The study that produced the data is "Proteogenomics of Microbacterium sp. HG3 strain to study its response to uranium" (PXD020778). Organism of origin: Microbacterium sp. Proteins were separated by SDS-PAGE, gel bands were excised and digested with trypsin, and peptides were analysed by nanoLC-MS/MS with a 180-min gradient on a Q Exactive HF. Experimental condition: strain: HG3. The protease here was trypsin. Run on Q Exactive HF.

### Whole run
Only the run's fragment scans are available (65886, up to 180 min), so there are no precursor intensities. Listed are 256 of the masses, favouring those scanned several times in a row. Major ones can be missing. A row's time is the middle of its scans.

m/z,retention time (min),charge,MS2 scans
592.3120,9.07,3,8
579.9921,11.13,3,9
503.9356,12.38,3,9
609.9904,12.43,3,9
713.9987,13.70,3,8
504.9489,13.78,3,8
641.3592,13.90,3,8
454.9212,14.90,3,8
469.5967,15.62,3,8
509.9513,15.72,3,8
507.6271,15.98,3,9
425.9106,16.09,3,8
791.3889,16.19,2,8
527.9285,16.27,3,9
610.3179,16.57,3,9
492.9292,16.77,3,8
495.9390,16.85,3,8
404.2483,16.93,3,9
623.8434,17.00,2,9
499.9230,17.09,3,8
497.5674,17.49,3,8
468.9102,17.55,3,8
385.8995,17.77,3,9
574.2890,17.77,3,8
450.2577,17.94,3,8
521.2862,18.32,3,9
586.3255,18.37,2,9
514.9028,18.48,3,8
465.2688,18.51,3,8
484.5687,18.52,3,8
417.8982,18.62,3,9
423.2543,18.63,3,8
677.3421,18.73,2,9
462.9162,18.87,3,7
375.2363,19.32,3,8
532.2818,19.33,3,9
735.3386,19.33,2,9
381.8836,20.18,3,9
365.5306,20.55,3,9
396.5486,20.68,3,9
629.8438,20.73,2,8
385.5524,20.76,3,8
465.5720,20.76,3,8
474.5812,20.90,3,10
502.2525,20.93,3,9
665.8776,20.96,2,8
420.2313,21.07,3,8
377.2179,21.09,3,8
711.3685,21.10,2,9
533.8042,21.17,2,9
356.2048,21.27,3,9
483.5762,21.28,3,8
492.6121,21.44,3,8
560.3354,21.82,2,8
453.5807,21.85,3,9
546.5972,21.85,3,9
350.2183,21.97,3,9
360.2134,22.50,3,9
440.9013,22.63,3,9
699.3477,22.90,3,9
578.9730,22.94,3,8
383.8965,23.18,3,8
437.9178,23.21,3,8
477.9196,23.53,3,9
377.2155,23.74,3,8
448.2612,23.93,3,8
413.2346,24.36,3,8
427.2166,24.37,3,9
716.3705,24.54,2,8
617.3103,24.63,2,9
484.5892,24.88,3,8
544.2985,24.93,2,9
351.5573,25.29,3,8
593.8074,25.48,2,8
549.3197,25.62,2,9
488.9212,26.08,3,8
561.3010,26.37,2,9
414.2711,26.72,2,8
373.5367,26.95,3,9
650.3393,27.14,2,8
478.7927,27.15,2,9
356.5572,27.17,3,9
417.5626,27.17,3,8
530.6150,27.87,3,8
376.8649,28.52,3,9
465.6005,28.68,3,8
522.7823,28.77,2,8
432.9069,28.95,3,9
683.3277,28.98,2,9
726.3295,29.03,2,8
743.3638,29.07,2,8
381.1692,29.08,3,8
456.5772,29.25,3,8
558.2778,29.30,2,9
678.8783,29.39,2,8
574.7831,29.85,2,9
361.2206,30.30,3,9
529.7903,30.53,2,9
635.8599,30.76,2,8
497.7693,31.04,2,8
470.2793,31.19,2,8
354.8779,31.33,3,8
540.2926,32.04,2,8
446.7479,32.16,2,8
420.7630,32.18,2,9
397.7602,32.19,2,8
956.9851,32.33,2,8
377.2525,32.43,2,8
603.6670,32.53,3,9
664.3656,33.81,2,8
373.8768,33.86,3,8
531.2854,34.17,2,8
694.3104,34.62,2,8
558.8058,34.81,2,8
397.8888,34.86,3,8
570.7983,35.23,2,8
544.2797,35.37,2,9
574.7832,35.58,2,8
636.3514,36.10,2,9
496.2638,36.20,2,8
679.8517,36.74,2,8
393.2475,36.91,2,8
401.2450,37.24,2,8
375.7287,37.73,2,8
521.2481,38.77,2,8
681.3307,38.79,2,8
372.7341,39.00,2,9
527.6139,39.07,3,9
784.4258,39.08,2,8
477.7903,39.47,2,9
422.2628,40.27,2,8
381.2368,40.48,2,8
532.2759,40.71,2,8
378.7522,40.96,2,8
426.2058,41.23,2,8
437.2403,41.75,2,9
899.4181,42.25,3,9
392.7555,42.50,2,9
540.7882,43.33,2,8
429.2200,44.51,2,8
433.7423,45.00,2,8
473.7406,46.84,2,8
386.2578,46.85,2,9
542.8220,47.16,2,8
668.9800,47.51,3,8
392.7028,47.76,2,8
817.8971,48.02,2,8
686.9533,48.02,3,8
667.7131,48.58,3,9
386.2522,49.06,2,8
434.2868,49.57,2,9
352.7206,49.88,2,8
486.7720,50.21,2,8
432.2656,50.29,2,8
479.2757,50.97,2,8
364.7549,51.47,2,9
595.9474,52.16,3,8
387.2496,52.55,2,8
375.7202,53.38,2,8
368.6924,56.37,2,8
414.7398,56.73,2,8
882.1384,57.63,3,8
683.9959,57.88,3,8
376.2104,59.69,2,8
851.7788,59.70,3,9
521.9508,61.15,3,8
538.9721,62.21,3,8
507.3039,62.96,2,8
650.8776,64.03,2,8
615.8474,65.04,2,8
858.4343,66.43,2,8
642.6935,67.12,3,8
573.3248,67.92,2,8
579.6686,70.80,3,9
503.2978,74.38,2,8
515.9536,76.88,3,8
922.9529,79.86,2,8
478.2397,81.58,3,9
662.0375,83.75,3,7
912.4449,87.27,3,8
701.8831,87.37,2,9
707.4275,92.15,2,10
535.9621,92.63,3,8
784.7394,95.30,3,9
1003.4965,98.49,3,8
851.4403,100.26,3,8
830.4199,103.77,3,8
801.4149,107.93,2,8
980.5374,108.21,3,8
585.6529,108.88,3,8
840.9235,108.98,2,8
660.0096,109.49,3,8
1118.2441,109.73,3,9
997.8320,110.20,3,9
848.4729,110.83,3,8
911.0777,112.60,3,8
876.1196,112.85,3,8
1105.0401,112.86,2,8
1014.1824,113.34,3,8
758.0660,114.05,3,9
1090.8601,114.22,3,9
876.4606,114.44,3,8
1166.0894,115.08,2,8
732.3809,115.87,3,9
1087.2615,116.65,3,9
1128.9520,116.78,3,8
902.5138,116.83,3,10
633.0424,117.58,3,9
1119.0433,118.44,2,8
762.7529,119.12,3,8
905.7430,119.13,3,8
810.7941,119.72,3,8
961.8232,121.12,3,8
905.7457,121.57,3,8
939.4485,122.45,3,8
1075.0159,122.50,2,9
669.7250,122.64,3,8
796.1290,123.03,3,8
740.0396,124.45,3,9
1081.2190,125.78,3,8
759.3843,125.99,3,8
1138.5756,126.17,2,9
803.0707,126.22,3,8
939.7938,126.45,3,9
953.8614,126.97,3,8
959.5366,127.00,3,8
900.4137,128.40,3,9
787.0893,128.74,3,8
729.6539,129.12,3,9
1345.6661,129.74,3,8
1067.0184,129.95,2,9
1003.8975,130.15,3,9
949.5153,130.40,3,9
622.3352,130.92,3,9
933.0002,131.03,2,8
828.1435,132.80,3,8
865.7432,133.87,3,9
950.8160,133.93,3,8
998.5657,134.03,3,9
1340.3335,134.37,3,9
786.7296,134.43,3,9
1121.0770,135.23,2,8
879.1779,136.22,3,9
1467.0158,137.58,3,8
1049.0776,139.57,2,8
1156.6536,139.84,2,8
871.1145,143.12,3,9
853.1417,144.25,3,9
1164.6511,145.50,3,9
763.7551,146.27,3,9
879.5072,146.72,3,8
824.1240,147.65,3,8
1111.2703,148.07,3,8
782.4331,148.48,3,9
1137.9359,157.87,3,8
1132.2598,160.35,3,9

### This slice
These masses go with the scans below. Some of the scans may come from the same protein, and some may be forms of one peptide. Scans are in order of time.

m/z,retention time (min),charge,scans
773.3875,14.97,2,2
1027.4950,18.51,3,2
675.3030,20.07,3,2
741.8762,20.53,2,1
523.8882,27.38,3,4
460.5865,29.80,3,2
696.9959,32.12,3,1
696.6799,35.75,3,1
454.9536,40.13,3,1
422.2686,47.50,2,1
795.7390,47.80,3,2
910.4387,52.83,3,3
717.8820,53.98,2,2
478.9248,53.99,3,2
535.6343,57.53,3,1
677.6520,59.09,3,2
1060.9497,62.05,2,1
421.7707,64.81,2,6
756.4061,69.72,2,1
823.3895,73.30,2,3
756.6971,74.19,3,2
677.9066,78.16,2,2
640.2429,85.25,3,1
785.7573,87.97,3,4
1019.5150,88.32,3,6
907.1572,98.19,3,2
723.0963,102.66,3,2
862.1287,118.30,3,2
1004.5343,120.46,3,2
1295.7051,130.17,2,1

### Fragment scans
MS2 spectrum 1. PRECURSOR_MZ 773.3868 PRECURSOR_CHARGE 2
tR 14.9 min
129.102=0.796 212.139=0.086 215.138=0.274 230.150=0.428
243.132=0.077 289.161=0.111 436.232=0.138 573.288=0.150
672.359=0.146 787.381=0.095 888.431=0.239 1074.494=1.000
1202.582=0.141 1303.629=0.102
Best hit: ELTKGETDVHFGGR 99%
Annotation:
129.102=0.796[n/a] 212.139=0.086[int(TK-H2O)] 215.138=0.274[a2+] 230.150=0.428[int(TK)]
243.132=0.077[b2+] 289.161=0.111[y3+] 436.232=0.138[y4+] 573.288=0.150[y5+]
672.359=0.146[y6+] 787.381=0.095[y7+] 888.431=0.239[y8+] 1074.494=1.000[y10+]
1202.582=0.141[y11+] 1303.629=0.102[y12+]

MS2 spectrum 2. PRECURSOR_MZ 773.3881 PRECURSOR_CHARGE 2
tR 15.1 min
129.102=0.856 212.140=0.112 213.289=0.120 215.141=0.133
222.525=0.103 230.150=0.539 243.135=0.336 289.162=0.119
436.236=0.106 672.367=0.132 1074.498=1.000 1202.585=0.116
Same precursor as scan 1 and at about the same time. Shared peaks include scan 1's b2+, y3+, y4+, y6+, y10+ and y11+.
Best hit: ELTKGETDVHFGGR 90%
Annotation:
129.102=0.856[n/a] 212.140=0.112[int(TK-H2O)] 213.289=0.120[n/a] 215.141=0.133[a2+]
222.525=0.103[n/a] 230.150=0.539[int(TK)] 243.135=0.336[b2+] 289.162=0.119[y3+]
436.236=0.106[y4+] 672.367=0.132[y6+] 1074.498=1.000[y10+] 1202.585=0.116[y11+]

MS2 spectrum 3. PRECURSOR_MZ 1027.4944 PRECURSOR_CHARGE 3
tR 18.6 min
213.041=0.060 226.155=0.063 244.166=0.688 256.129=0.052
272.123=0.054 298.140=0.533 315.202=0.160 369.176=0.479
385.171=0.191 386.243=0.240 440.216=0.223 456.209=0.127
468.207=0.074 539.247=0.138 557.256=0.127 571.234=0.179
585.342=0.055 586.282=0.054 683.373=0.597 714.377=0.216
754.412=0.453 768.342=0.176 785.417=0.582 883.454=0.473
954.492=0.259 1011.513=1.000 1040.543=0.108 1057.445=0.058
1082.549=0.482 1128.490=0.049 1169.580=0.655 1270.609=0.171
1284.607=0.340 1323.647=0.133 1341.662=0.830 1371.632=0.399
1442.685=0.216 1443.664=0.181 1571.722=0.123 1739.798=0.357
Best hit: AKKADAEAPSAETAPAEASDSAGAEAPAEAAPK 99%
Annotation:
213.041=0.060[n/a] 226.155=0.063[y2-H2O+] 244.166=0.688[y2+] 256.129=0.052[int(APS)]
272.123=0.054[int(AEA)] 298.140=0.533[int(EAP)] 315.202=0.160[y3+] 369.176=0.479[int(AEAP)]
385.171=0.191[int(EAPS)] 386.243=0.240[y4+] 440.216=0.223[int(PAEAA)] 456.209=0.127[int(PAEAS)]
468.207=0.074[n/a] 539.247=0.138[n/a] 557.256=0.127[int(PSAETA)] 571.234=0.179[int(PAEASD)]
585.342=0.055[b6+] 586.282=0.054[n/a] 683.373=0.597[y7+] 714.377=0.216[b7+]
754.412=0.453[y8+] 768.342=0.176[n/a] 785.417=0.582[b8+] 883.454=0.473[y9+]
954.492=0.259[y10+] 1011.513=1.000[y11+] 1040.543=0.108[b11+] 1057.445=0.058[n/a]
1082.549=0.482[y12+] 1128.490=0.049[n/a] 1169.580=0.655[b12+] 1270.609=0.171[n/a]
1284.607=0.340[y14+] 1323.647=0.133[b14-H2O+] 1341.662=0.830[b14+] 1371.632=0.399[y15+]
1442.685=0.216[y16+] 1443.664=0.181[n/a] 1571.722=0.123[y17+] 1739.798=0.357[y19+]

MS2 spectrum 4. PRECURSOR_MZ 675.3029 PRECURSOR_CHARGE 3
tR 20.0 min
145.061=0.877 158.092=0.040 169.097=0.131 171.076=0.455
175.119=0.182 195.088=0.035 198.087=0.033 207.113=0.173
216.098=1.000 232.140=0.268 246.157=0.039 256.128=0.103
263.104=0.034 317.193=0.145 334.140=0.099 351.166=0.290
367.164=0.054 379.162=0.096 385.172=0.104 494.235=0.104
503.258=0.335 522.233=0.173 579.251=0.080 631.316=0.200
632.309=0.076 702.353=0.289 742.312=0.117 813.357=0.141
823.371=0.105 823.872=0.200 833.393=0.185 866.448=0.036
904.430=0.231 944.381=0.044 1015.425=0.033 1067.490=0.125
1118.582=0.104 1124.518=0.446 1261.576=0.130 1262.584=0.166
Best hit: SGAYPASEHGYAMAQGEAAR 99%
Annotation:
145.061=0.877[b2+] 158.092=0.040[y1-NH3+] 169.097=0.131[int(PA)] 171.076=0.455[n/a]
175.119=0.182[y1+] 195.088=0.035[int(HG)] 198.087=0.033[b3-H2O+] 207.113=0.173[n/a]
216.098=1.000[b3+] 232.140=0.268[n/a] 246.157=0.039[y2+] 256.128=0.103[int(PAS)]
263.104=0.034[n/a] 317.193=0.145[y3+] 334.140=0.099[n/a] 351.166=0.290[a4+]
367.164=0.054[n/a] 379.162=0.096[b4+] 385.172=0.104[int(PASE)] 494.235=0.104[n/a]
503.258=0.335[y5+] 522.233=0.173[int(PASEH)] 579.251=0.080[int(PASEHG)] 631.316=0.200[y6+]
632.309=0.076[n/a] 702.353=0.289[y7+] 742.312=0.117[n/a] 813.357=0.141[n/a]
823.371=0.105[y16++] 823.872=0.200[y16++ M+1] 833.393=0.185[y8+] 866.448=0.036[n/a]
904.430=0.231[y9+] 944.381=0.044[n/a] 1015.425=0.033[n/a] 1067.490=0.125[y10+]
1118.582=0.104[n/a] 1124.518=0.446[y11+] 1261.576=0.130[y12+] 1262.584=0.166[y12+ M+1]

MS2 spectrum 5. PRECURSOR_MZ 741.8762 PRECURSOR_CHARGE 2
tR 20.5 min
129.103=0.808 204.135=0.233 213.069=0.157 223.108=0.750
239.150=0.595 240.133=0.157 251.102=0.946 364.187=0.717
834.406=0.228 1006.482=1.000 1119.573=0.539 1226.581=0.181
Best hit: SYIITASDEEKAR 90%
Annotation:
129.103=0.808[n/a] 204.135=0.233[n/a] 213.069=0.157[n/a] 223.108=0.750[a2+]
239.150=0.595[n/a] 240.133=0.157[n/a] 251.102=0.946[b2+] 364.187=0.717[b3+]
834.406=0.228[y7+] 1006.482=1.000[y9+] 1119.573=0.539[y10+] 1226.581=0.181[n/a]

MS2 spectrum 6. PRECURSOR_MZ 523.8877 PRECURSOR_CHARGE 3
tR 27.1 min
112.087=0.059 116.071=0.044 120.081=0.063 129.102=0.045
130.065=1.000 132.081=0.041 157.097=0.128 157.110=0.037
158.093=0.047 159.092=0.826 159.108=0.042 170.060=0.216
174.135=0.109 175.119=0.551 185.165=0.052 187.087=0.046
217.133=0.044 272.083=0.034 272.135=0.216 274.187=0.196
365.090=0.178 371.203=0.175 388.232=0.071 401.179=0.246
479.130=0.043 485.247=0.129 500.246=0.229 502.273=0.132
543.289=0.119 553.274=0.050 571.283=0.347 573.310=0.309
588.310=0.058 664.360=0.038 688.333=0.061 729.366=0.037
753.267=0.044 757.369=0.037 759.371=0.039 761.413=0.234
Best hit: not identified

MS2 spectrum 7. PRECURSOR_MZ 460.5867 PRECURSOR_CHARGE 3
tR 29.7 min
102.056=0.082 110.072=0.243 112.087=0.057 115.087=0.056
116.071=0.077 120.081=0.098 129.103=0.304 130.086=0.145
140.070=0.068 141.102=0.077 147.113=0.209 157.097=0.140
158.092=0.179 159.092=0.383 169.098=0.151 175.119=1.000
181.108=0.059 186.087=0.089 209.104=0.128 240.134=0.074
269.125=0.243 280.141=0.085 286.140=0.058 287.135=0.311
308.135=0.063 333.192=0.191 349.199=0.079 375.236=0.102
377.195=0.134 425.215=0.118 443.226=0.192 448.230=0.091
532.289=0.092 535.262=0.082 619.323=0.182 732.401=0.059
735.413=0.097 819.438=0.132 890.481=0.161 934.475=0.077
Best hit: IPAAHASLSAGAWK 95%
From: Phosphoglycerate dehydrogenase (serA, A0ACD4B1K4, Microbacterium maritypicum)
Annotation:
102.056=0.082[n/a] 110.072=0.243[H immonium] 112.087=0.057[n/a] 115.087=0.056[n/a]
116.071=0.077[n/a] 120.081=0.098[n/a] 129.103=0.304[y1-H2O+] 130.086=0.145[y1-NH3+]
140.070=0.068[n/a] 141.102=0.077[n/a] 147.113=0.209[y1+] 157.097=0.140[n/a]
158.092=0.179[n/a] 159.092=0.383[W immonium] 169.098=0.151[n/a] 175.119=1.000[n/a]
181.108=0.059[n/a] 186.087=0.089[n/a] 209.104=0.128[n/a] 240.134=0.074[int(PAA)]
269.125=0.243[n/a] 280.141=0.085[int(AAH)] 286.140=0.058[n/a] 287.135=0.311[int(SAGA)]
308.135=0.063[n/a] 333.192=0.191[y2+] 349.199=0.079[n/a] 375.236=0.102[n/a]
377.195=0.134[int(PAAH)] 425.215=0.118[n/a] 443.226=0.192[n/a] 448.230=0.091[int(PAAHA)]
532.289=0.092[y5+] 535.262=0.082[int(PAAHAS)] 619.323=0.182[y6+] 732.401=0.059[y7+]
735.413=0.097[n/a] 819.438=0.132[y8+] 890.481=0.161[y9+] 934.475=0.077[n/a]

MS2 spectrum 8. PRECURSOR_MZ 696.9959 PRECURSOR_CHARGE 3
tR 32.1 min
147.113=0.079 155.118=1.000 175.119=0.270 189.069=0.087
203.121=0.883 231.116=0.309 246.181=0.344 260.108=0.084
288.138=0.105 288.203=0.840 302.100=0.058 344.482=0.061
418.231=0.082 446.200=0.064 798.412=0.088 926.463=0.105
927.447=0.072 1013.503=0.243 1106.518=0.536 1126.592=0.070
Best hit: VMGAADDAGSSLSGAGSHVGDVK with an M+1 precursor 90%
Annotation:
147.113=0.079[y1+] 155.118=1.000[n/a] 175.119=0.270[n/a] 189.069=0.087[int(MG)]
203.121=0.883[a2+] 231.116=0.309[b2+] 246.181=0.344[y2+] 260.108=0.084[int(MGA)]
288.138=0.105[b3+] 288.203=0.840[n/a] 302.100=0.058[int(ADD)] 344.482=0.061[n/a]
418.231=0.082[y4+] 446.200=0.064[n/a] 798.412=0.088[y8+] 926.463=0.105[y10+]
927.447=0.072[n/a] 1013.503=0.243[y11+] 1106.518=0.536[n/a] 1126.592=0.070[y12+]

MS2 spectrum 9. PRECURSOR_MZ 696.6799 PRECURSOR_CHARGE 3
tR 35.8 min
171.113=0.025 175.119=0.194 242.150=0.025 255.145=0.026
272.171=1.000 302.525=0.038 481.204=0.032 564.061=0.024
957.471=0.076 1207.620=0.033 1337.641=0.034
Best hit: IWEVTRGDIHEHDLDPR 90%
From: Anthranilate phosphoribosyltransferase (trpD1, A0A4Y4B3H3, Microbacterium maritypicum)
Annotation:
171.113=0.025[n/a] 175.119=0.194[y1+] 242.150=0.025[n/a] 255.145=0.026[y2-NH3+]
272.171=1.000[y2+] 302.525=0.038[n/a] 481.204=0.032[int(HDLD)] 564.061=0.024[n/a]
957.471=0.076[b8+] 1207.620=0.033[b10+] 1337.641=0.034[n/a]

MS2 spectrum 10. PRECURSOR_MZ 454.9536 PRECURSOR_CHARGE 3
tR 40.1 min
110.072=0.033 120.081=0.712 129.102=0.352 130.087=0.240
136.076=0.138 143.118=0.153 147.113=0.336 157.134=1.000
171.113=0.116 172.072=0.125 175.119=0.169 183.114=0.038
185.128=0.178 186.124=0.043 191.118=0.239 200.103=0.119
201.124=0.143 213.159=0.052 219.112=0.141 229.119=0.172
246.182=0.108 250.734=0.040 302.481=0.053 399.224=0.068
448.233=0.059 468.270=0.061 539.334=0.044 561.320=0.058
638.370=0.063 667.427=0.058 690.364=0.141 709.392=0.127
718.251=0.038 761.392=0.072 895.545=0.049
Best hit: AILGLDIKGHVVK 99%
From: Succinate--CoA ligase [ADP-forming] subunit beta (sucC, A0AAD3X1V0, Microbacterium maritypicum)
Annotation:
110.072=0.033[H immonium] 120.081=0.712[n/a] 129.102=0.352[y1-H2O+] 130.087=0.240[y1-NH3+]
136.076=0.138[n/a] 143.118=0.153[n/a] 147.113=0.336[y1+] 157.134=1.000[a2+]
171.113=0.116[n/a] 172.072=0.125[n/a] 175.119=0.169[n/a] 183.114=0.038[n/a]
185.128=0.178[b2+] 186.124=0.043[n/a] 191.118=0.239[n/a] 200.103=0.119[n/a]
201.124=0.143[n/a] 213.159=0.052[n/a] 219.112=0.141[n/a] 229.119=0.172[n/a]
246.182=0.108[y2+] 250.734=0.040[n/a] 302.481=0.053[n/a] 399.224=0.068[int(LGLD)]
448.233=0.059[n/a] 468.270=0.061[n/a] 539.334=0.044[y5+] 561.320=0.058[n/a]
638.370=0.063[n/a] 667.427=0.058[y6+] 690.364=0.141[n/a] 709.392=0.127[n/a]
718.251=0.038[n/a] 761.392=0.072[n/a] 895.545=0.049[y8+]

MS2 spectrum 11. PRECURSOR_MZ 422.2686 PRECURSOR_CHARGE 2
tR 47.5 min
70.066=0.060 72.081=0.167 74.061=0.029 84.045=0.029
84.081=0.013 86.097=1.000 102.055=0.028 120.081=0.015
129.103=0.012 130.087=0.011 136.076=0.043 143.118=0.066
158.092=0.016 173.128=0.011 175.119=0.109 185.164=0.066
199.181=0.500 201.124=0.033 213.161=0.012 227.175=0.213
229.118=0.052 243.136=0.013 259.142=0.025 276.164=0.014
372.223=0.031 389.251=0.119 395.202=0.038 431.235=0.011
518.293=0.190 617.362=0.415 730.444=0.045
Best hit: LLVELTR 99%
Annotation:
70.066=0.060[n/a] 72.081=0.167[V immonium] 74.061=0.029[T immonium] 84.045=0.029[E-H2O immonium]
84.081=0.013[n/a] 86.097=1.000[L/I immonium] 102.055=0.028[E immonium] 120.081=0.015[n/a]
129.103=0.012[n/a] 130.087=0.011[n/a] 136.076=0.043[n/a] 143.118=0.066[n/a]
158.092=0.016[y1-NH3+] 173.128=0.011[n/a] 175.119=0.109[y1+] 185.164=0.066[int(LV-CO)]
199.181=0.500[a2+] 201.124=0.033[int(VE-CO)] 213.161=0.012[int(LV)] 227.175=0.213[b2+]
229.118=0.052[int(VE)] 243.136=0.013[int(EL)] 259.142=0.025[y2-NH3+] 276.164=0.014[y2+]
372.223=0.031[y3-NH3+] 389.251=0.119[y3+] 395.202=0.038[n/a] 431.235=0.011[n/a]
518.293=0.190[y4+] 617.362=0.415[y5+] 730.444=0.045[y6+]

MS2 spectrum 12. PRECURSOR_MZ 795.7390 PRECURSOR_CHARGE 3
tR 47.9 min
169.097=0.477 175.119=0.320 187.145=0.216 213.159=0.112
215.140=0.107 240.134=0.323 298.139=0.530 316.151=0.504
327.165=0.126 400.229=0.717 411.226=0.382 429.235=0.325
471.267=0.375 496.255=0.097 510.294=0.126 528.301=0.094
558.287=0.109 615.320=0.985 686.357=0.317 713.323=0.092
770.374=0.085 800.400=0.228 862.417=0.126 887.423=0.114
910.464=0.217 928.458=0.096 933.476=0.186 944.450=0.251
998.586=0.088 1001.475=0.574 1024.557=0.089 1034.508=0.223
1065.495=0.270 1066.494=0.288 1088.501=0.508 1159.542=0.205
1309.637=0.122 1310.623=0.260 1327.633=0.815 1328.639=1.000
Best hit: unknown

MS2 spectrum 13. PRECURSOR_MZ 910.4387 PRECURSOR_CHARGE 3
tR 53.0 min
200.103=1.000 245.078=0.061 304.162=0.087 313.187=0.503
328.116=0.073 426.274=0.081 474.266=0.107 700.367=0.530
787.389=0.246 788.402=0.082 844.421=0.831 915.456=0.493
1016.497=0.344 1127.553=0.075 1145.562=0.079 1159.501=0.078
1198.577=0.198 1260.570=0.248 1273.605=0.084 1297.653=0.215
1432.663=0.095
Best hit: AQLLGYDSHAAAVTADETAGSPEAVER 99%
Annotation:
200.103=1.000[b2+] 245.078=0.061[int(DE)] 304.162=0.087[y2+] 313.187=0.503[b3+]
328.116=0.073[n/a] 426.274=0.081[b4+] 474.266=0.107[y4+] 700.367=0.530[y6+]
787.389=0.246[y7+] 788.402=0.082[n/a] 844.421=0.831[y8+] 915.456=0.493[y9+]
1016.497=0.344[y10+] 1127.553=0.075[b11+] 1145.562=0.079[y11+] 1159.501=0.078[n/a]
1198.577=0.198[b12+] 1260.570=0.248[y12+] 1273.605=0.084[n/a] 1297.653=0.215[b13+]
1432.663=0.095[y14+]

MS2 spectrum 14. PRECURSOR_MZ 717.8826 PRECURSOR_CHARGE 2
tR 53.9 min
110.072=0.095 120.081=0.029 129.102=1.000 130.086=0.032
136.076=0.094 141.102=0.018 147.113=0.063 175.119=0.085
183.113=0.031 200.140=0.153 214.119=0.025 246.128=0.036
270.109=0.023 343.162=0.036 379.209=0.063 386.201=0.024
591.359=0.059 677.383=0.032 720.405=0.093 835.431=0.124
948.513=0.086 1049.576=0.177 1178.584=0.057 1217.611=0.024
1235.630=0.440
Best hit: AKGETIDEIVGFR 99%
From: Anthranilate phosphoribosyltransferase (trpD1, A0A4Y4B3H3, Microbacterium maritypicum)
Annotation:
110.072=0.095[n/a] 120.081=0.029[F immonium] 129.102=1.000[n/a] 130.086=0.032[n/a]
136.076=0.094[n/a] 141.102=0.018[n/a] 147.113=0.063[n/a] 175.119=0.085[y1+]
183.113=0.031[b2-NH3+] 200.140=0.153[b2+] 214.119=0.025[n/a] 246.128=0.036[n/a]
270.109=0.023[n/a] 343.162=0.036[n/a] 379.209=0.063[y3+] 386.201=0.024[b4+]
591.359=0.059[y5+] 677.383=0.032[n/a] 720.405=0.093[y6+] 835.431=0.124[y7+]
948.513=0.086[y8+] 1049.576=0.177[y9+] 1178.584=0.057[n/a] 1217.611=0.024[y11-H2O+]
1235.630=0.440[y11+]

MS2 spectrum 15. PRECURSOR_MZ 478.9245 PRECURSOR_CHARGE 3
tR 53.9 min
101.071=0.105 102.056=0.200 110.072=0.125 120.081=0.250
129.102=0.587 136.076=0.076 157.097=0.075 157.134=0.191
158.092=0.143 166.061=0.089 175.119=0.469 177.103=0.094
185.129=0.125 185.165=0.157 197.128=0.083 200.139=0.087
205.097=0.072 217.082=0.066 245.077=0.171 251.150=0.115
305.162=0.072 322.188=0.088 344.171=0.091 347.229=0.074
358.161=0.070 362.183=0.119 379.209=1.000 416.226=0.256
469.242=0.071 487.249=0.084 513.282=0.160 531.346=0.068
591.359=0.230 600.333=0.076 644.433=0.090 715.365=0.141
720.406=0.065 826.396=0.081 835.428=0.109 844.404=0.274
The same neutral mass as scan 14, in a different charge state and at about the same time. Recurring here: that scan's b2+, y1+, y3+, y5+, y6+ and y7+.
Best hit: AKGETIDEIVGFR 98%
From: Anthranilate phosphoribosyltransferase (trpD1, A0A4Y4B3H3, Microbacterium maritypicum)
Annotation:
101.071=0.105[n/a] 102.056=0.200[E immonium] 110.072=0.125[n/a] 120.081=0.250[F immonium]
129.102=0.587[int(VG-CO)] 136.076=0.076[n/a] 157.097=0.075[int(VG)] 157.134=0.191[n/a]
158.092=0.143[y1-NH3+] 166.061=0.089[n/a] 175.119=0.469[y1+] 177.103=0.094[int(GF-CO)]
185.129=0.125[n/a] 185.165=0.157[n/a] 197.128=0.083[n/a] 200.139=0.087[b2+]
205.097=0.072[int(GF)] 217.082=0.066[int(DE-CO)] 245.077=0.171[int(DE)] 251.150=0.115[n/a]
305.162=0.072[y2-NH3+] 322.188=0.088[y2+] 344.171=0.091[n/a] 347.229=0.074[n/a]
358.161=0.070[int(IDE)] 362.183=0.119[y3-NH3+] 379.209=1.000[y3+] 416.226=0.256[n/a]
469.242=0.071[b5-H2O+] 487.249=0.084[b5+] 513.282=0.160[n/a] 531.346=0.068[n/a]
591.359=0.230[y5+] 600.333=0.076[b6+] 644.433=0.090[n/a] 715.365=0.141[b7+]
720.406=0.065[y6+] 826.396=0.081[b8-H2O+] 835.428=0.109[y7+] 844.404=0.274[b8+]

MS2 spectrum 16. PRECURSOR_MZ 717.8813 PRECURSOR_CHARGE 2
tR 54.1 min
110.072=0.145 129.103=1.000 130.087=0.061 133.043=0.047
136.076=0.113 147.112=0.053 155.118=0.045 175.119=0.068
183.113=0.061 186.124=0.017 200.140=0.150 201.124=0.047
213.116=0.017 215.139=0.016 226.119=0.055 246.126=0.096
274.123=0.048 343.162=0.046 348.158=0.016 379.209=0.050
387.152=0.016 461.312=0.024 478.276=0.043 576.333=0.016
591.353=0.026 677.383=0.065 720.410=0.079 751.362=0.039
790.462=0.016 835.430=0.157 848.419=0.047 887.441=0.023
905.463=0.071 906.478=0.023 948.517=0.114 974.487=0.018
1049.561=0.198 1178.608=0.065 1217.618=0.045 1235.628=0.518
The same precursor as scan 14 and at about the same time. Recurring here: that scan's b2+, y1+, y3+, y6+, y7+, y8+, y9+ and y11+.
Best hit: AKGETIDEIVGFR 99%
From: Anthranilate phosphoribosyltransferase (trpD1, A0A4Y4B3H3, Microbacterium maritypicum)
Annotation:
110.072=0.145[n/a] 129.103=1.000[n/a] 130.087=0.061[n/a] 133.043=0.047[n/a]
136.076=0.113[n/a] 147.112=0.053[n/a] 155.118=0.045[n/a] 175.119=0.068[y1+]
183.113=0.061[b2-NH3+] 186.124=0.017[int(KG)] 200.140=0.150[b2+] 201.124=0.047[n/a]
213.116=0.017[n/a] 215.139=0.016[int(TI)] 226.119=0.055[n/a] 246.126=0.096[n/a]
274.123=0.048[n/a] 343.162=0.046[n/a] 348.158=0.016[n/a] 379.209=0.050[y3+]
387.152=0.016[n/a] 461.312=0.024[n/a] 478.276=0.043[y4+] 576.333=0.016[n/a]
591.353=0.026[n/a] 677.383=0.065[n/a] 720.410=0.079[y6+] 751.362=0.039[n/a]
790.462=0.016[n/a] 835.430=0.157[y7+] 848.419=0.047[n/a] 887.441=0.023[n/a]
905.463=0.071[n/a] 906.478=0.023[n/a] 948.517=0.114[y8+] 974.487=0.018[n/a]
1049.561=0.198[y9+] 1178.608=0.065[y10+] 1217.618=0.045[y11-H2O+] 1235.628=0.518[y11+]

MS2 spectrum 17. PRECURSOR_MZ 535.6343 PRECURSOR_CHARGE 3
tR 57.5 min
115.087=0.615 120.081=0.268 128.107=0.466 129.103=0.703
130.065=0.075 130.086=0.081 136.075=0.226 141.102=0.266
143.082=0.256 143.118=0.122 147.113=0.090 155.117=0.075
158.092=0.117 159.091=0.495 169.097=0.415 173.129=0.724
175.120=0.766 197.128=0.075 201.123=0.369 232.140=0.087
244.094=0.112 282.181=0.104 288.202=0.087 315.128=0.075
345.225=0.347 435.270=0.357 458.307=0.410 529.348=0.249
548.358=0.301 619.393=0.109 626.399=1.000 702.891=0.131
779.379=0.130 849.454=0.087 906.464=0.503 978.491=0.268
Best hit: VTTYRDLEPALLGR with an M+1 precursor 99%
From: DUF3097 domain-containing protein (F6W70_06235, A0AAD3X494, Microbacterium maritypicum)
Annotation:
115.087=0.615[n/a] 120.081=0.268[n/a] 128.107=0.466[n/a] 129.103=0.703[n/a]
130.065=0.075[n/a] 130.086=0.081[n/a] 136.075=0.226[Y immonium] 141.102=0.266[int(PA-CO)]
143.082=0.256[n/a] 143.118=0.122[n/a] 147.113=0.090[n/a] 155.117=0.075[n/a]
158.092=0.117[y1-NH3+] 159.091=0.495[n/a] 169.097=0.415[int(PA)] 173.129=0.724[a2+]
175.120=0.766[y1+] 197.128=0.075[n/a] 201.123=0.369[b2+] 232.140=0.087[y2+]
244.094=0.112[n/a] 282.181=0.104[int(PAL)] 288.202=0.087[n/a] 315.128=0.075[n/a]
345.225=0.347[y3+] 435.270=0.357[n/a] 458.307=0.410[y4+] 529.348=0.249[y5+]
548.358=0.301[n/a] 619.393=0.109[n/a] 626.399=1.000[y6+] 702.891=0.131[n/a]
779.379=0.130[n/a] 849.454=0.087[b7+] 906.464=0.503[n/a] 978.491=0.268[b8+]

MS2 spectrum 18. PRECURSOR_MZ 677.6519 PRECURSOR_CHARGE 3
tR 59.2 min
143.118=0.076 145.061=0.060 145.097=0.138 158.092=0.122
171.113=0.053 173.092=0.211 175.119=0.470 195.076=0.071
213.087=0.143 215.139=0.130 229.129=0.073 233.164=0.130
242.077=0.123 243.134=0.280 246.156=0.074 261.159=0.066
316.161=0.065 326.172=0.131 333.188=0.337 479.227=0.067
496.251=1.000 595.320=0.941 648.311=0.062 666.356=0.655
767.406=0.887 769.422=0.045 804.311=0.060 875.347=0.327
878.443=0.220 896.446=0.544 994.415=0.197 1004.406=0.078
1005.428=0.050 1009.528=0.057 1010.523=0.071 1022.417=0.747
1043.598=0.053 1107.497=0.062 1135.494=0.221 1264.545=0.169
Best hit: GSDDSGREAFLETAVYSAR 99%
Annotation:
143.118=0.076[int(AV-CO)] 145.061=0.060[b2+] 145.097=0.138[int(TA-CO)] 158.092=0.122[y1-NH3+]
171.113=0.053[int(AV)] 173.092=0.211[int(TA)] 175.119=0.470[y1+] 195.076=0.071[n/a]
213.087=0.143[n/a] 215.139=0.130[int(LE-CO)] 229.129=0.073[y2-NH3+] 233.164=0.130[int(FL-CO)]
242.077=0.123[b3-H2O+] 243.134=0.280[int(LE)] 246.156=0.074[y2+] 261.159=0.066[int(FL)]
316.161=0.065[y3-NH3+] 326.172=0.131[n/a] 333.188=0.337[y3+] 479.227=0.067[y4-NH3+]
496.251=1.000[y4+] 595.320=0.941[y5+] 648.311=0.062[n/a] 666.356=0.655[y6+]
767.406=0.887[y7+] 769.422=0.045[n/a] 804.311=0.060[b8+] 875.347=0.327[b9+]
878.443=0.220[y8-H2O+] 896.446=0.544[y8+] 994.415=0.197[n/a] 1004.406=0.078[b10-H2O+]
1005.428=0.050[n/a] 1009.528=0.057[y9+] 1010.523=0.071[y9+ M+1] 1022.417=0.747[b10+]
1043.598=0.053[n/a] 1107.497=0.062[n/a] 1135.494=0.221[b11+] 1264.545=0.169[b12+]

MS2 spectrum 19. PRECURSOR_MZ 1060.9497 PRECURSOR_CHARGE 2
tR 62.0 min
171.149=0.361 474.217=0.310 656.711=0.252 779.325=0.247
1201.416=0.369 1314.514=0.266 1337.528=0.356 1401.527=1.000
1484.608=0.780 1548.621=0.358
Best hit: VVDSTAFSLC[+57.0215]M[+15.9949]DNNMNMR 85%
Annotation:
171.149=0.361[a2+] 474.217=0.310[n/a] 656.711=0.252[n/a] 779.325=0.247[y6+]
1201.416=0.369[y9+] 1314.514=0.266[y10+] 1337.528=0.356[y11-CH4SO+] 1401.527=1.000[y11+]
1484.608=0.780[y12-CH4SO+] 1548.621=0.358[y12+]

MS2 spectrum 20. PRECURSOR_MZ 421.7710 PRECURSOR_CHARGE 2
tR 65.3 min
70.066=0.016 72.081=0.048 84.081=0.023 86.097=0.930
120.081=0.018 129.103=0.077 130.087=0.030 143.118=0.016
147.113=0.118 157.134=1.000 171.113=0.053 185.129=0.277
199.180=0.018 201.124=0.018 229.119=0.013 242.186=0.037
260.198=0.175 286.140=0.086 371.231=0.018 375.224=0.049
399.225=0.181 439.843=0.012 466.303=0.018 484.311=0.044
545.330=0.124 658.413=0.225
Relative to scan 10, the neutral mass is about 520.31 Da lighter. The peaks in common include that scan's b2+ and y1+. Shifted by that mass: scan 10's y8+ to 375.22 (y3+ here).
Best hit: AILGLDIK 99%
From: Succinate--CoA ligase [ADP-forming] subunit beta (sucC, A0AAD3X1V0, Microbacterium maritypicum)
Annotation:
70.066=0.016[n/a] 72.081=0.048[n/a] 84.081=0.023[K-NH3 immonium] 86.097=0.930[L/I immonium]
120.081=0.018[n/a] 129.103=0.077[y1-H2O+] 130.087=0.030[y1-NH3+] 143.118=0.016[int(LG-CO)]
147.113=0.118[y1+] 157.134=1.000[a2+] 171.113=0.053[int(LG)] 185.129=0.277[b2+]
199.180=0.018[n/a] 201.124=0.018[int(LD-CO)] 229.119=0.013[int(LD)] 242.186=0.037[y2-H2O+]
260.198=0.175[y2+] 286.140=0.086[int(GLD)] 371.231=0.018[n/a] 375.224=0.049[y3+]
399.225=0.181[int(LGLD)] 439.843=0.012[n/a] 466.303=0.018[n/a] 484.311=0.044[n/a]
545.330=0.124[y5+] 658.413=0.225[y6+]

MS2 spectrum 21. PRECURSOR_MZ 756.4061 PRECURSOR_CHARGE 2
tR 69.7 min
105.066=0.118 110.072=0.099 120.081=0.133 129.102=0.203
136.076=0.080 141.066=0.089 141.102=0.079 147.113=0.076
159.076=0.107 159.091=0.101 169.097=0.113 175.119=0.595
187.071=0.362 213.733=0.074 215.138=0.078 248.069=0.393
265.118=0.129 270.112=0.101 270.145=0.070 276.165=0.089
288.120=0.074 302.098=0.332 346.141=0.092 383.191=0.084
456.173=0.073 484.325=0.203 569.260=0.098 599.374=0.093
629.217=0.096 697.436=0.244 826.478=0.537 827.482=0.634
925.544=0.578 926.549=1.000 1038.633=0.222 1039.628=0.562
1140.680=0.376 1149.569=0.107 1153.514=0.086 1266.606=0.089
Best hit: GEDATLVEVNPLVR 99%
From: Succinate--CoA ligase [ADP-forming] subunit beta (sucC, A0AAD3X1V0, Microbacterium maritypicum)
Annotation:
105.066=0.118[n/a] 110.072=0.099[n/a] 120.081=0.133[n/a] 129.102=0.203[n/a]
136.076=0.080[n/a] 141.066=0.089[n/a] 141.102=0.079[n/a] 147.113=0.076[n/a]
159.076=0.107[a2+] 159.091=0.101[n/a] 169.097=0.113[n/a] 175.119=0.595[y1+]
187.071=0.362[b2+] 213.733=0.074[n/a] 215.138=0.078[n/a] 248.069=0.393[n/a]
265.118=0.129[n/a] 270.112=0.101[n/a] 270.145=0.070[n/a] 276.165=0.089[n/a]
288.120=0.074[int(DAT)] 302.098=0.332[b3+] 346.141=0.092[n/a] 383.191=0.084[n/a]
456.173=0.073[b5-H2O+] 484.325=0.203[y4+] 569.260=0.098[b6-H2O+] 599.374=0.093[n/a]
629.217=0.096[n/a] 697.436=0.244[y6+] 826.478=0.537[y7+] 827.482=0.634[n/a]
925.544=0.578[y8+] 926.549=1.000[n/a] 1038.633=0.222[y9+] 1039.628=0.562[n/a]
1140.680=0.376[n/a] 1149.569=0.107[n/a] 1153.514=0.086[n/a] 1266.606=0.089[n/a]

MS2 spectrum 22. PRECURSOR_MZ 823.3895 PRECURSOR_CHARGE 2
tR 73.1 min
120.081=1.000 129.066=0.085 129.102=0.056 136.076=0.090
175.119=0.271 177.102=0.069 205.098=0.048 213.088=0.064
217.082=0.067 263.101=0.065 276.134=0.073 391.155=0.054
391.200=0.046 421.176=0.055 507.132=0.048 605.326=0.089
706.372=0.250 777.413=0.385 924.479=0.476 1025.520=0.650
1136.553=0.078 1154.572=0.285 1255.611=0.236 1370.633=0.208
Best hit: AGFDTETFATTLSER 99%
Annotation:
120.081=1.000[F immonium] 129.066=0.085[b2+] 129.102=0.056[n/a] 136.076=0.090[n/a]
175.119=0.271[y1+] 177.102=0.069[int(GF-CO)] 205.098=0.048[int(GF)] 213.088=0.064[n/a]
217.082=0.067[int(DT)] 263.101=0.065[int(FD)] 276.134=0.073[b3+] 391.155=0.054[b4+]
391.200=0.046[y3+] 421.176=0.055[n/a] 507.132=0.048[n/a] 605.326=0.089[y5+]
706.372=0.250[y6+] 777.413=0.385[y7+] 924.479=0.476[y8+] 1025.520=0.650[y9+]
1136.553=0.078[y10-H2O+] 1154.572=0.285[y10+] 1255.611=0.236[y11+] 1370.633=0.208[y12+]

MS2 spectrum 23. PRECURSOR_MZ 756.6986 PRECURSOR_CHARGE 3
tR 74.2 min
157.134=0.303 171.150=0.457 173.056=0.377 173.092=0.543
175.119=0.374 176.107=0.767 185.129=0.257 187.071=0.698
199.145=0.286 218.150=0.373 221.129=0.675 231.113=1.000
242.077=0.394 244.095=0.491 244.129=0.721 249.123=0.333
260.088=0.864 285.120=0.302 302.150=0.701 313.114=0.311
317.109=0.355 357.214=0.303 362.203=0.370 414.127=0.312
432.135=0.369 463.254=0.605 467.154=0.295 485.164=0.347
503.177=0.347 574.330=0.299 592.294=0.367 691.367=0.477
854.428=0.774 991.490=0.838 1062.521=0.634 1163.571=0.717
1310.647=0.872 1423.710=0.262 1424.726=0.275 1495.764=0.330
Best hit: AN[+0.9840]GSGDVTAALFTAHYVETGSAK 95%
From: pyridoxal kinase (pdxY, A0AAJ6ARE8, Microbacterium maritypicum)
Annotation:
157.134=0.303[int(AL-CO)] 171.150=0.457[n/a] 173.056=0.377[int(N[+0.9840]G)] 173.092=0.543[y4-NH3++]
175.119=0.374[n/a] 176.107=0.767[n/a] 185.129=0.257[int(AL)] 187.071=0.698[b2+]
199.145=0.286[n/a] 218.150=0.373[y2+] 221.129=0.675[int(FT-CO)] 231.113=1.000[int(FT-H2O)]
242.077=0.394[int(N[+0.9840]GS-H2O)] 244.095=0.491[b3+] 244.129=0.721[int(TAA)] 249.123=0.333[int(FT)]
260.088=0.864[int(N[+0.9840]GS)] 285.120=0.302[n/a] 302.150=0.701[n/a] 313.114=0.311[b4-H2O+]
317.109=0.355[int(N[+0.9840]GSG)] 357.214=0.303[int(TAAL)] 362.203=0.370[y4+] 414.127=0.312[n/a]
432.135=0.369[n/a] 463.254=0.605[y5+] 467.154=0.295[n/a] 485.164=0.347[b6-H2O+]
503.177=0.347[b6+] 574.330=0.299[n/a] 592.294=0.367[y6+] 691.367=0.477[y7+]
854.428=0.774[y8+] 991.490=0.838[y9+] 1062.521=0.634[y10+] 1163.571=0.717[y11+]
1310.647=0.872[y12+] 1423.710=0.262[y13+] 1424.726=0.275[y13+ M+1] 1495.764=0.330[n/a]

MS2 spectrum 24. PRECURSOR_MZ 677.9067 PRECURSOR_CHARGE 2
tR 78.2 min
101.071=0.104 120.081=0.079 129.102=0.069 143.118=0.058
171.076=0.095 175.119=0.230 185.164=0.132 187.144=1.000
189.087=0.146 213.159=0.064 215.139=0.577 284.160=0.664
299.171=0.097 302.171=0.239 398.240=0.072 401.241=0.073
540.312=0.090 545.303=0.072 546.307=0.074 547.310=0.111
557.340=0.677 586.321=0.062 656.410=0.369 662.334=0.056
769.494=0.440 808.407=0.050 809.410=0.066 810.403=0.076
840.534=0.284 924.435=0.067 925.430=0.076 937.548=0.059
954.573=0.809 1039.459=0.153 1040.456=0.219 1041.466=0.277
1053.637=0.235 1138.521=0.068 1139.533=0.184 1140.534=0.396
Best hit: STLVNALVPTALR 99%
Annotation:
101.071=0.104[n/a] 120.081=0.079[n/a] 129.102=0.069[n/a] 143.118=0.058[n/a]
171.076=0.095[b2-H2O+] 175.119=0.230[y1+] 185.164=0.132[int(LV-CO)] 187.144=1.000[int(TL-CO)]
189.087=0.146[b2+] 213.159=0.064[int(LV)] 215.139=0.577[int(TL)] 284.160=0.664[b3-H2O+]
299.171=0.097[int(NAL)] 302.171=0.239[b3+] 398.240=0.072[int(LVNA)] 401.241=0.073[b4+]
540.312=0.090[y5-NH3+] 545.303=0.072[n/a] 546.307=0.074[n/a] 547.310=0.111[n/a]
557.340=0.677[y5+] 586.321=0.062[b6+] 656.410=0.369[y6+] 662.334=0.056[n/a]
769.494=0.440[y7+] 808.407=0.050[n/a] 809.410=0.066[n/a] 810.403=0.076[n/a]
840.534=0.284[y8+] 924.435=0.067[n/a] 925.430=0.076[n/a] 937.548=0.059[y9-NH3+]
954.573=0.809[y9+] 1039.459=0.153[n/a] 1040.456=0.219[n/a] 1041.466=0.277[n/a]
1053.637=0.235[y10+] 1138.521=0.068[n/a] 1139.533=0.184[n/a] 1140.534=0.396[n/a]

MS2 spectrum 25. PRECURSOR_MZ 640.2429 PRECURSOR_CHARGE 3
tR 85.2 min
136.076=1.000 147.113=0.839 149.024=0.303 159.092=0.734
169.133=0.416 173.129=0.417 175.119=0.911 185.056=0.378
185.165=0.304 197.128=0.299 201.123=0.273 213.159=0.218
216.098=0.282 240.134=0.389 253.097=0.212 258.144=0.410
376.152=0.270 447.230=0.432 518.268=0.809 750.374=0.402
Best hit: no reliable match

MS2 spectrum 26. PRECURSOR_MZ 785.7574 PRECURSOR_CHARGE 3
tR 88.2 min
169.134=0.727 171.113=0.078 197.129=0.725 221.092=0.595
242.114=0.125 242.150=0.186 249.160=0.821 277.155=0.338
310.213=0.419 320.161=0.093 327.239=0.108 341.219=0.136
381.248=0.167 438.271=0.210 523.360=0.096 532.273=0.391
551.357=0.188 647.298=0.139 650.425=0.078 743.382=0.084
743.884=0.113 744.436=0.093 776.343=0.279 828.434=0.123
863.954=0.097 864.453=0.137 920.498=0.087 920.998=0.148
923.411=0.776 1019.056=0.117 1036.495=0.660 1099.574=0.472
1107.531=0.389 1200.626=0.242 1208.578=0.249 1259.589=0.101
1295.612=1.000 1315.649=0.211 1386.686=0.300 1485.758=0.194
Best hit: YGVPVLAGIVADTPEEVRAAAEK 99%
From: Succinate--CoA ligase [ADP-forming] subunit beta (sucC, A0AAD3X1V0, Microbacterium maritypicum)
Annotation:
169.134=0.727[n/a] 171.113=0.078[n/a] 197.129=0.725[n/a] 221.092=0.595[b2+]
242.114=0.125[n/a] 242.150=0.186[int(LAG)] 249.160=0.821[n/a] 277.155=0.338[n/a]
310.213=0.419[int(PVL)] 320.161=0.093[b3+] 327.239=0.108[n/a] 341.219=0.136[int(VLAG)]
381.248=0.167[int(PVLA)] 438.271=0.210[int(PVLAG)] 523.360=0.096[n/a] 532.273=0.391[n/a]
551.357=0.188[int(PVLAGI)] 647.298=0.139[n/a] 650.425=0.078[n/a] 743.382=0.084[y14++]
743.884=0.113[y14++ M+1] 744.436=0.093[y7+] 776.343=0.279[n/a] 828.434=0.123[y16++]
863.954=0.097[y17++] 864.453=0.137[y17++ M+1] 920.498=0.087[y18++] 920.998=0.148[y18++ M+1]
923.411=0.776[n/a] 1019.056=0.117[n/a] 1036.495=0.660[n/a] 1099.574=0.472[y10+]
1107.531=0.389[n/a] 1200.626=0.242[y11+] 1208.578=0.249[n/a] 1259.589=0.101[n/a]
1295.612=1.000[n/a] 1315.649=0.211[y12+] 1386.686=0.300[y13+] 1485.758=0.194[y14+]

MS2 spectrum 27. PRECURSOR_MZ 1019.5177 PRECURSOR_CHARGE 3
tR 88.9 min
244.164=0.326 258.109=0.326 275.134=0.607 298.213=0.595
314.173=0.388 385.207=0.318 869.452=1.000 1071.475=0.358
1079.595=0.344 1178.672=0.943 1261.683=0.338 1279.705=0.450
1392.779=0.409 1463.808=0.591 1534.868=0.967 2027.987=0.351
Best hit: AILAEYAHPLVTLAATM[+15.9949]DEGADKAAELANA 90%
From: Succinate--CoA ligase [ADP-forming] subunit beta (sucC, A0AAD3X1V0, Microbacterium maritypicum)
Annotation:
244.164=0.326[n/a] 258.109=0.326[y3-NH3+] 275.134=0.607[y3+] 298.213=0.595[b3+]
314.173=0.388[int(LAE)] 385.207=0.318[y8-H2O++] 869.452=1.000[b8+] 1071.475=0.358[n/a]
1079.595=0.344[b10+] 1178.672=0.943[b11+] 1261.683=0.338[b12-H2O+] 1279.705=0.450[b12+]
1392.779=0.409[b13+] 1463.808=0.591[b14+] 1534.868=0.967[b15+] 2027.987=0.351[n/a]

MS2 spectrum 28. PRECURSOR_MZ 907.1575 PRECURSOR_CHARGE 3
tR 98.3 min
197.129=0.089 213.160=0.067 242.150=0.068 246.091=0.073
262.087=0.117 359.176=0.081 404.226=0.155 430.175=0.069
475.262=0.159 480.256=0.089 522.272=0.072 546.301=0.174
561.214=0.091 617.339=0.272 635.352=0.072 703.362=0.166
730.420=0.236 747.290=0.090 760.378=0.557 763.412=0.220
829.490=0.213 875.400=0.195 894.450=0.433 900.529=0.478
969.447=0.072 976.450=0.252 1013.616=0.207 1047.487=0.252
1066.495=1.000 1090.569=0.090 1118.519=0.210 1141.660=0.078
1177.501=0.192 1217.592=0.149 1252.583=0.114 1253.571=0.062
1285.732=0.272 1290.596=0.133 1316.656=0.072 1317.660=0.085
Best hit: AHALELGAMPVSASVGSQIAVLAAATGAR 99%
Annotation:
197.129=0.089[int(PV)] 213.160=0.067[int(VL)] 242.150=0.068[int(QI)] 246.091=0.073[n/a]
262.087=0.117[n/a] 359.176=0.081[n/a] 404.226=0.155[y4+] 430.175=0.069[n/a]
475.262=0.159[y5+] 480.256=0.089[n/a] 522.272=0.072[b5+] 546.301=0.174[y6+]
561.214=0.091[n/a] 617.339=0.272[y7+] 635.352=0.072[b6+] 703.362=0.166[n/a]
730.420=0.236[y8+] 747.290=0.090[n/a] 760.378=0.557[n/a] 763.412=0.220[b8+]
829.490=0.213[y9+] 875.400=0.195[n/a] 894.450=0.433[b9+] 900.529=0.478[y10+]
969.447=0.072[n/a] 976.450=0.252[n/a] 1013.616=0.207[y11+] 1047.487=0.252[n/a]
1066.495=1.000[n/a] 1090.569=0.090[b11+] 1118.519=0.210[n/a] 1141.660=0.078[y12+]
1177.501=0.192[n/a] 1217.592=0.149[n/a] 1252.583=0.114[n/a] 1253.571=0.062[n/a]
1285.732=0.272[y14+] 1290.596=0.133[n/a] 1316.656=0.072[n/a] 1317.660=0.085[b14-H2O+]
Further peaks fit a co-eluting peptide: NMITGAAQM[+15.9949]DGAILVVAATDGPMAQTR (3+), giving 246.09 -> b2+; 359.18 -> b3+; 703.36 -> y6+; 760.38 -> y7+; 875.40 -> y8+; 976.45 -> y9+; 1047.49 -> y10+; 1177.50 -> b12+; 1217.59 -> y12+

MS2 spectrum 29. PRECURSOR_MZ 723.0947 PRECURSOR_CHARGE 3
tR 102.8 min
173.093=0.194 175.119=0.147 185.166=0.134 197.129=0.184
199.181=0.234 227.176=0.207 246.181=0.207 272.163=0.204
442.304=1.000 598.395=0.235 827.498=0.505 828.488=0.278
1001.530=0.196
Best hit: VGTVNVSTTAAIIIGATGVPVVK 60%
From: Anthranilate phosphoribosyltransferase (trpD1, A0A4Y4B3H3, Microbacterium maritypicum), if the peptide is right
Annotation:
173.093=0.194[int(TA)] 175.119=0.147[n/a] 185.166=0.134[n/a] 197.129=0.184[int(VP)]
199.181=0.234[int(II-CO)] 227.176=0.207[int(II)] 246.181=0.207[y2+] 272.163=0.204[n/a]
442.304=1.000[y4+] 598.395=0.235[y6+] 827.498=0.505[y9+] 828.488=0.278[n/a]
1001.530=0.196[b11+]

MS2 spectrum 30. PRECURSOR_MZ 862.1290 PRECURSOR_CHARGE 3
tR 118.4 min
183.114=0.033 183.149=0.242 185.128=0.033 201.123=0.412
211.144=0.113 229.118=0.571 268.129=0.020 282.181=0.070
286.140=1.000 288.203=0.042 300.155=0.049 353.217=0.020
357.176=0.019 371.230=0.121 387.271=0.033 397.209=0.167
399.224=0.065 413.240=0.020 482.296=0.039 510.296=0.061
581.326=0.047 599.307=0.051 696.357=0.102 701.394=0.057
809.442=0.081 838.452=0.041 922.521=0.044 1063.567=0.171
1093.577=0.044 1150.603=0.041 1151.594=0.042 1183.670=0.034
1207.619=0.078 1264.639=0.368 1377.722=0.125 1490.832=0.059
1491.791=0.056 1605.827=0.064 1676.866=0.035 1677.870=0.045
Best hit: DLGIPIADLADLIGGSPQHNAEVLR 99%
From: Anthranilate phosphoribosyltransferase (trpD1, A0A4Y4B3H3, Microbacterium maritypicum)
Annotation:
183.114=0.033[n/a] 183.149=0.242[int(IP-CO)] 185.128=0.033[int(IA)] 201.123=0.412[a2+]
211.144=0.113[int(IP)] 229.118=0.571[b2+] 268.129=0.020[b3-H2O+] 282.181=0.070[int(PIA)]
286.140=1.000[b3+] 288.203=0.042[y2+] 300.155=0.049[int(IAD)] 353.217=0.020[n/a]
357.176=0.019[n/a] 371.230=0.121[a4+] 387.271=0.033[y3+] 397.209=0.167[int(PIAD)]
399.224=0.065[b4+] 413.240=0.020[int(IADL)] 482.296=0.039[n/a] 510.296=0.061[int(PIADL)]
581.326=0.047[int(PIADLA)] 599.307=0.051[n/a] 696.357=0.102[n/a] 701.394=0.057[y6+]
809.442=0.081[n/a] 838.452=0.041[y7+] 922.521=0.044[n/a] 1063.567=0.171[y9+]
1093.577=0.044[y21++] 1150.603=0.041[y10+] 1151.594=0.042[n/a] 1183.670=0.034[n/a]
1207.619=0.078[y11+] 1264.639=0.368[y12+] 1377.722=0.125[y13+] 1490.832=0.059[n/a]
1491.791=0.056[n/a] 1605.827=0.064[y15+] 1676.866=0.035[y16+] 1677.870=0.045[y16+ M+1]

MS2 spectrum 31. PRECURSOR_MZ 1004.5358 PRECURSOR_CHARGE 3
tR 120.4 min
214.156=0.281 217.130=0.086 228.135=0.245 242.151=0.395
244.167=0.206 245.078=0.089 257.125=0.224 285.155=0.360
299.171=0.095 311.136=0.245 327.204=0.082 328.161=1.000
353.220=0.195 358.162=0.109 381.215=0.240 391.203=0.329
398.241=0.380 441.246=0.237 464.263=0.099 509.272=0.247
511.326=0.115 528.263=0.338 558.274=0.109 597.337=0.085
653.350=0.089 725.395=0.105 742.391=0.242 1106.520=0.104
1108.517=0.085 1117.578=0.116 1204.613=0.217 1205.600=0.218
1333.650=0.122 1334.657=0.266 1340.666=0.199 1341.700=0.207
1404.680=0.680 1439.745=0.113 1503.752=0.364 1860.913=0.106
Best hit: AQQLGVQLLSLDELVAESDFLTIHM[+15.9949]PK 99%
From: Phosphoglycerate dehydrogenase (serA, A0ACD4B1K4, Microbacterium maritypicum)
Annotation:
214.156=0.281[int(QL-CO)] 217.130=0.086[n/a] 228.135=0.245[int(VQ)] 242.151=0.395[int(QL)]
244.167=0.206[y2+] 245.078=0.089[int(DE)] 257.125=0.224[int(QQ)] 285.155=0.360[int(GVQ)]
299.171=0.095[int(QLG)] 311.136=0.245[b3-NH3+] 327.204=0.082[y3-CH4SO+] 328.161=1.000[b3+]
353.220=0.195[n/a] 358.162=0.109[int(LDE)] 381.215=0.240[n/a] 391.203=0.329[y3+]
398.241=0.380[int(QLGV)] 441.246=0.237[b4+] 464.263=0.099[y4-CH4SO+] 509.272=0.247[n/a]
511.326=0.115[n/a] 528.263=0.338[y4+] 558.274=0.109[n/a] 597.337=0.085[b6+]
653.350=0.089[n/a] 725.395=0.105[b7+] 742.391=0.242[y6+] 1106.520=0.104[n/a]
1108.517=0.085[n/a] 1117.578=0.116[y9+] 1204.613=0.217[y10+] 1205.600=0.218[n/a]
1333.650=0.122[y11+] 1334.657=0.266[n/a] 1340.666=0.199[n/a] 1341.700=0.207[n/a]
1404.680=0.680[y12+] 1439.745=0.113[n/a] 1503.752=0.364[y13+] 1860.913=0.106[y16+]

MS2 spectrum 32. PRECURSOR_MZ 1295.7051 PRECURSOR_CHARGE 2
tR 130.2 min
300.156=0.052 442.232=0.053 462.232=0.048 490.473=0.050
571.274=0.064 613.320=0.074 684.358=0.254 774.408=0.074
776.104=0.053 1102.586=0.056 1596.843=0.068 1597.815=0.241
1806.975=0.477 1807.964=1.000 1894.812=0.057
Best hit: DAILEAAVPLPVSPDVLDIVGTGGDR with an M+1 precursor 60%
From: Anthranilate phosphoribosyltransferase (trpD1, A0A4Y4B3H3, Microbacterium maritypicum), if the peptide is right
Annotation:
300.156=0.052[b3+] 442.232=0.053[n/a] 462.232=0.048[n/a] 490.473=0.050[n/a]
571.274=0.064[n/a] 613.320=0.074[b6+] 684.358=0.254[b7+] 774.408=0.074[y8+]
776.104=0.053[n/a] 1102.586=0.056[n/a] 1596.843=0.068[y16+] 1597.815=0.241[n/a]
1806.975=0.477[y18+] 1807.964=1.000[y18+ M+1] 1894.812=0.057[n/a]

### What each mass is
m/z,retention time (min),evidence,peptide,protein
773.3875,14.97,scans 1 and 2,ELTKGETDVHFGGR,-
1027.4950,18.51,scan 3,AKKADAEAPSAETAPAEASDSAGAEAPAEAAPK,-
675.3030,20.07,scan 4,SGAYPASEHGYAMAQGEAAR,-
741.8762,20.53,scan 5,SYIITASDEEKAR,-
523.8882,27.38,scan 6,unknown,-
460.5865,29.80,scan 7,IPAAHASLSAGAWK,serA
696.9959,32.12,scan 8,VMGAADDAGSSLSGAGSHVGDVK with an M+1 precursor,-
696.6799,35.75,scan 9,IWEVTRGDIHEHDLDPR,trpD1
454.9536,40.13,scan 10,AILGLDIKGHVVK,sucC
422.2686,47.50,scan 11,LLVELTR,-
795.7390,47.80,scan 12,unknown,-
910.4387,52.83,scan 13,AQLLGYDSHAAAVTADETAGSPEAVER,-
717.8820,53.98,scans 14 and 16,AKGETIDEIVGFR,trpD1
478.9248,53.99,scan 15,AKGETIDEIVGFR,trpD1
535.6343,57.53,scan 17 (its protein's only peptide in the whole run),VTTYRDLEPALLGR with an M+1 precursor,DUF3097 domain-containing protein (A0AAD3X494) (rests on one peptide)
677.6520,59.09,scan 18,GSDDSGREAFLETAVYSAR,-
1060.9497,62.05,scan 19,VVDSTAFSLC[+57.0215]M[+15.9949]DNNMNMR,-
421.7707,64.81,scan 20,AILGLDIK,sucC
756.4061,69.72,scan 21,GEDATLVEVNPLVR,sucC
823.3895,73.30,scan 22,AGFDTETFATTLSER,-
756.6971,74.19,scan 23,AN[+0.9840]GSGDVTAALFTAHYVETGSAK,pdxY
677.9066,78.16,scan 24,STLVNALVPTALR,-
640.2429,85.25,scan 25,unknown,-
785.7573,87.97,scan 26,YGVPVLAGIVADTPEEVRAAAEK,sucC
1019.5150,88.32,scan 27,AILAEYAHPLVTLAATM[+15.9949]DEGADKAAELANA,sucC
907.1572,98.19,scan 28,AHALELGAMPVSASVGSQIAVLAAATGAR,-
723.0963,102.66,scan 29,VGTVNVSTTAAIIIGATGVPVVK (uncertain),"trpD1, if the peptide is right"
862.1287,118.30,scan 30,DLGIPIADLADLIGGSPQHNAEVLR,trpD1
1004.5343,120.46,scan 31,AQQLGVQLLSLDELVAESDFLTIHM[+15.9949]PK,serA
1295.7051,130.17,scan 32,DAILEAAVPLPVSPDVLDIVGTGGDR with an M+1 precursor (uncertain),"trpD1, if the peptide is right"

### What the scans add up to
- Scans 7 and 31: 2 peptides of Phosphoglycerate dehydrogenase (serA, A0ACD4B1K4, Microbacterium maritypicum). These scans cover residues 117-130 and 179-205 of its 534 residues.
- Scans 9, 14, 15, 16 and 30: 3 peptides of Anthranilate phosphoribosyltransferase (trpD1, A0A4Y4B3H3, Microbacterium maritypicum). These scans cover residues 51-63 and 238-279 of its 356 residues. Scans 29 and 32 may belong here too.
- Scans 10, 20, 21, 26 and 27: 5 peptides of Succinate--CoA ligase [ADP-forming] subunit beta (sucC, A0AAD3X1V0, Microbacterium maritypicum). These scans cover residues 15-37, 74-86, 182-195 and 359-388 of its 388 residues.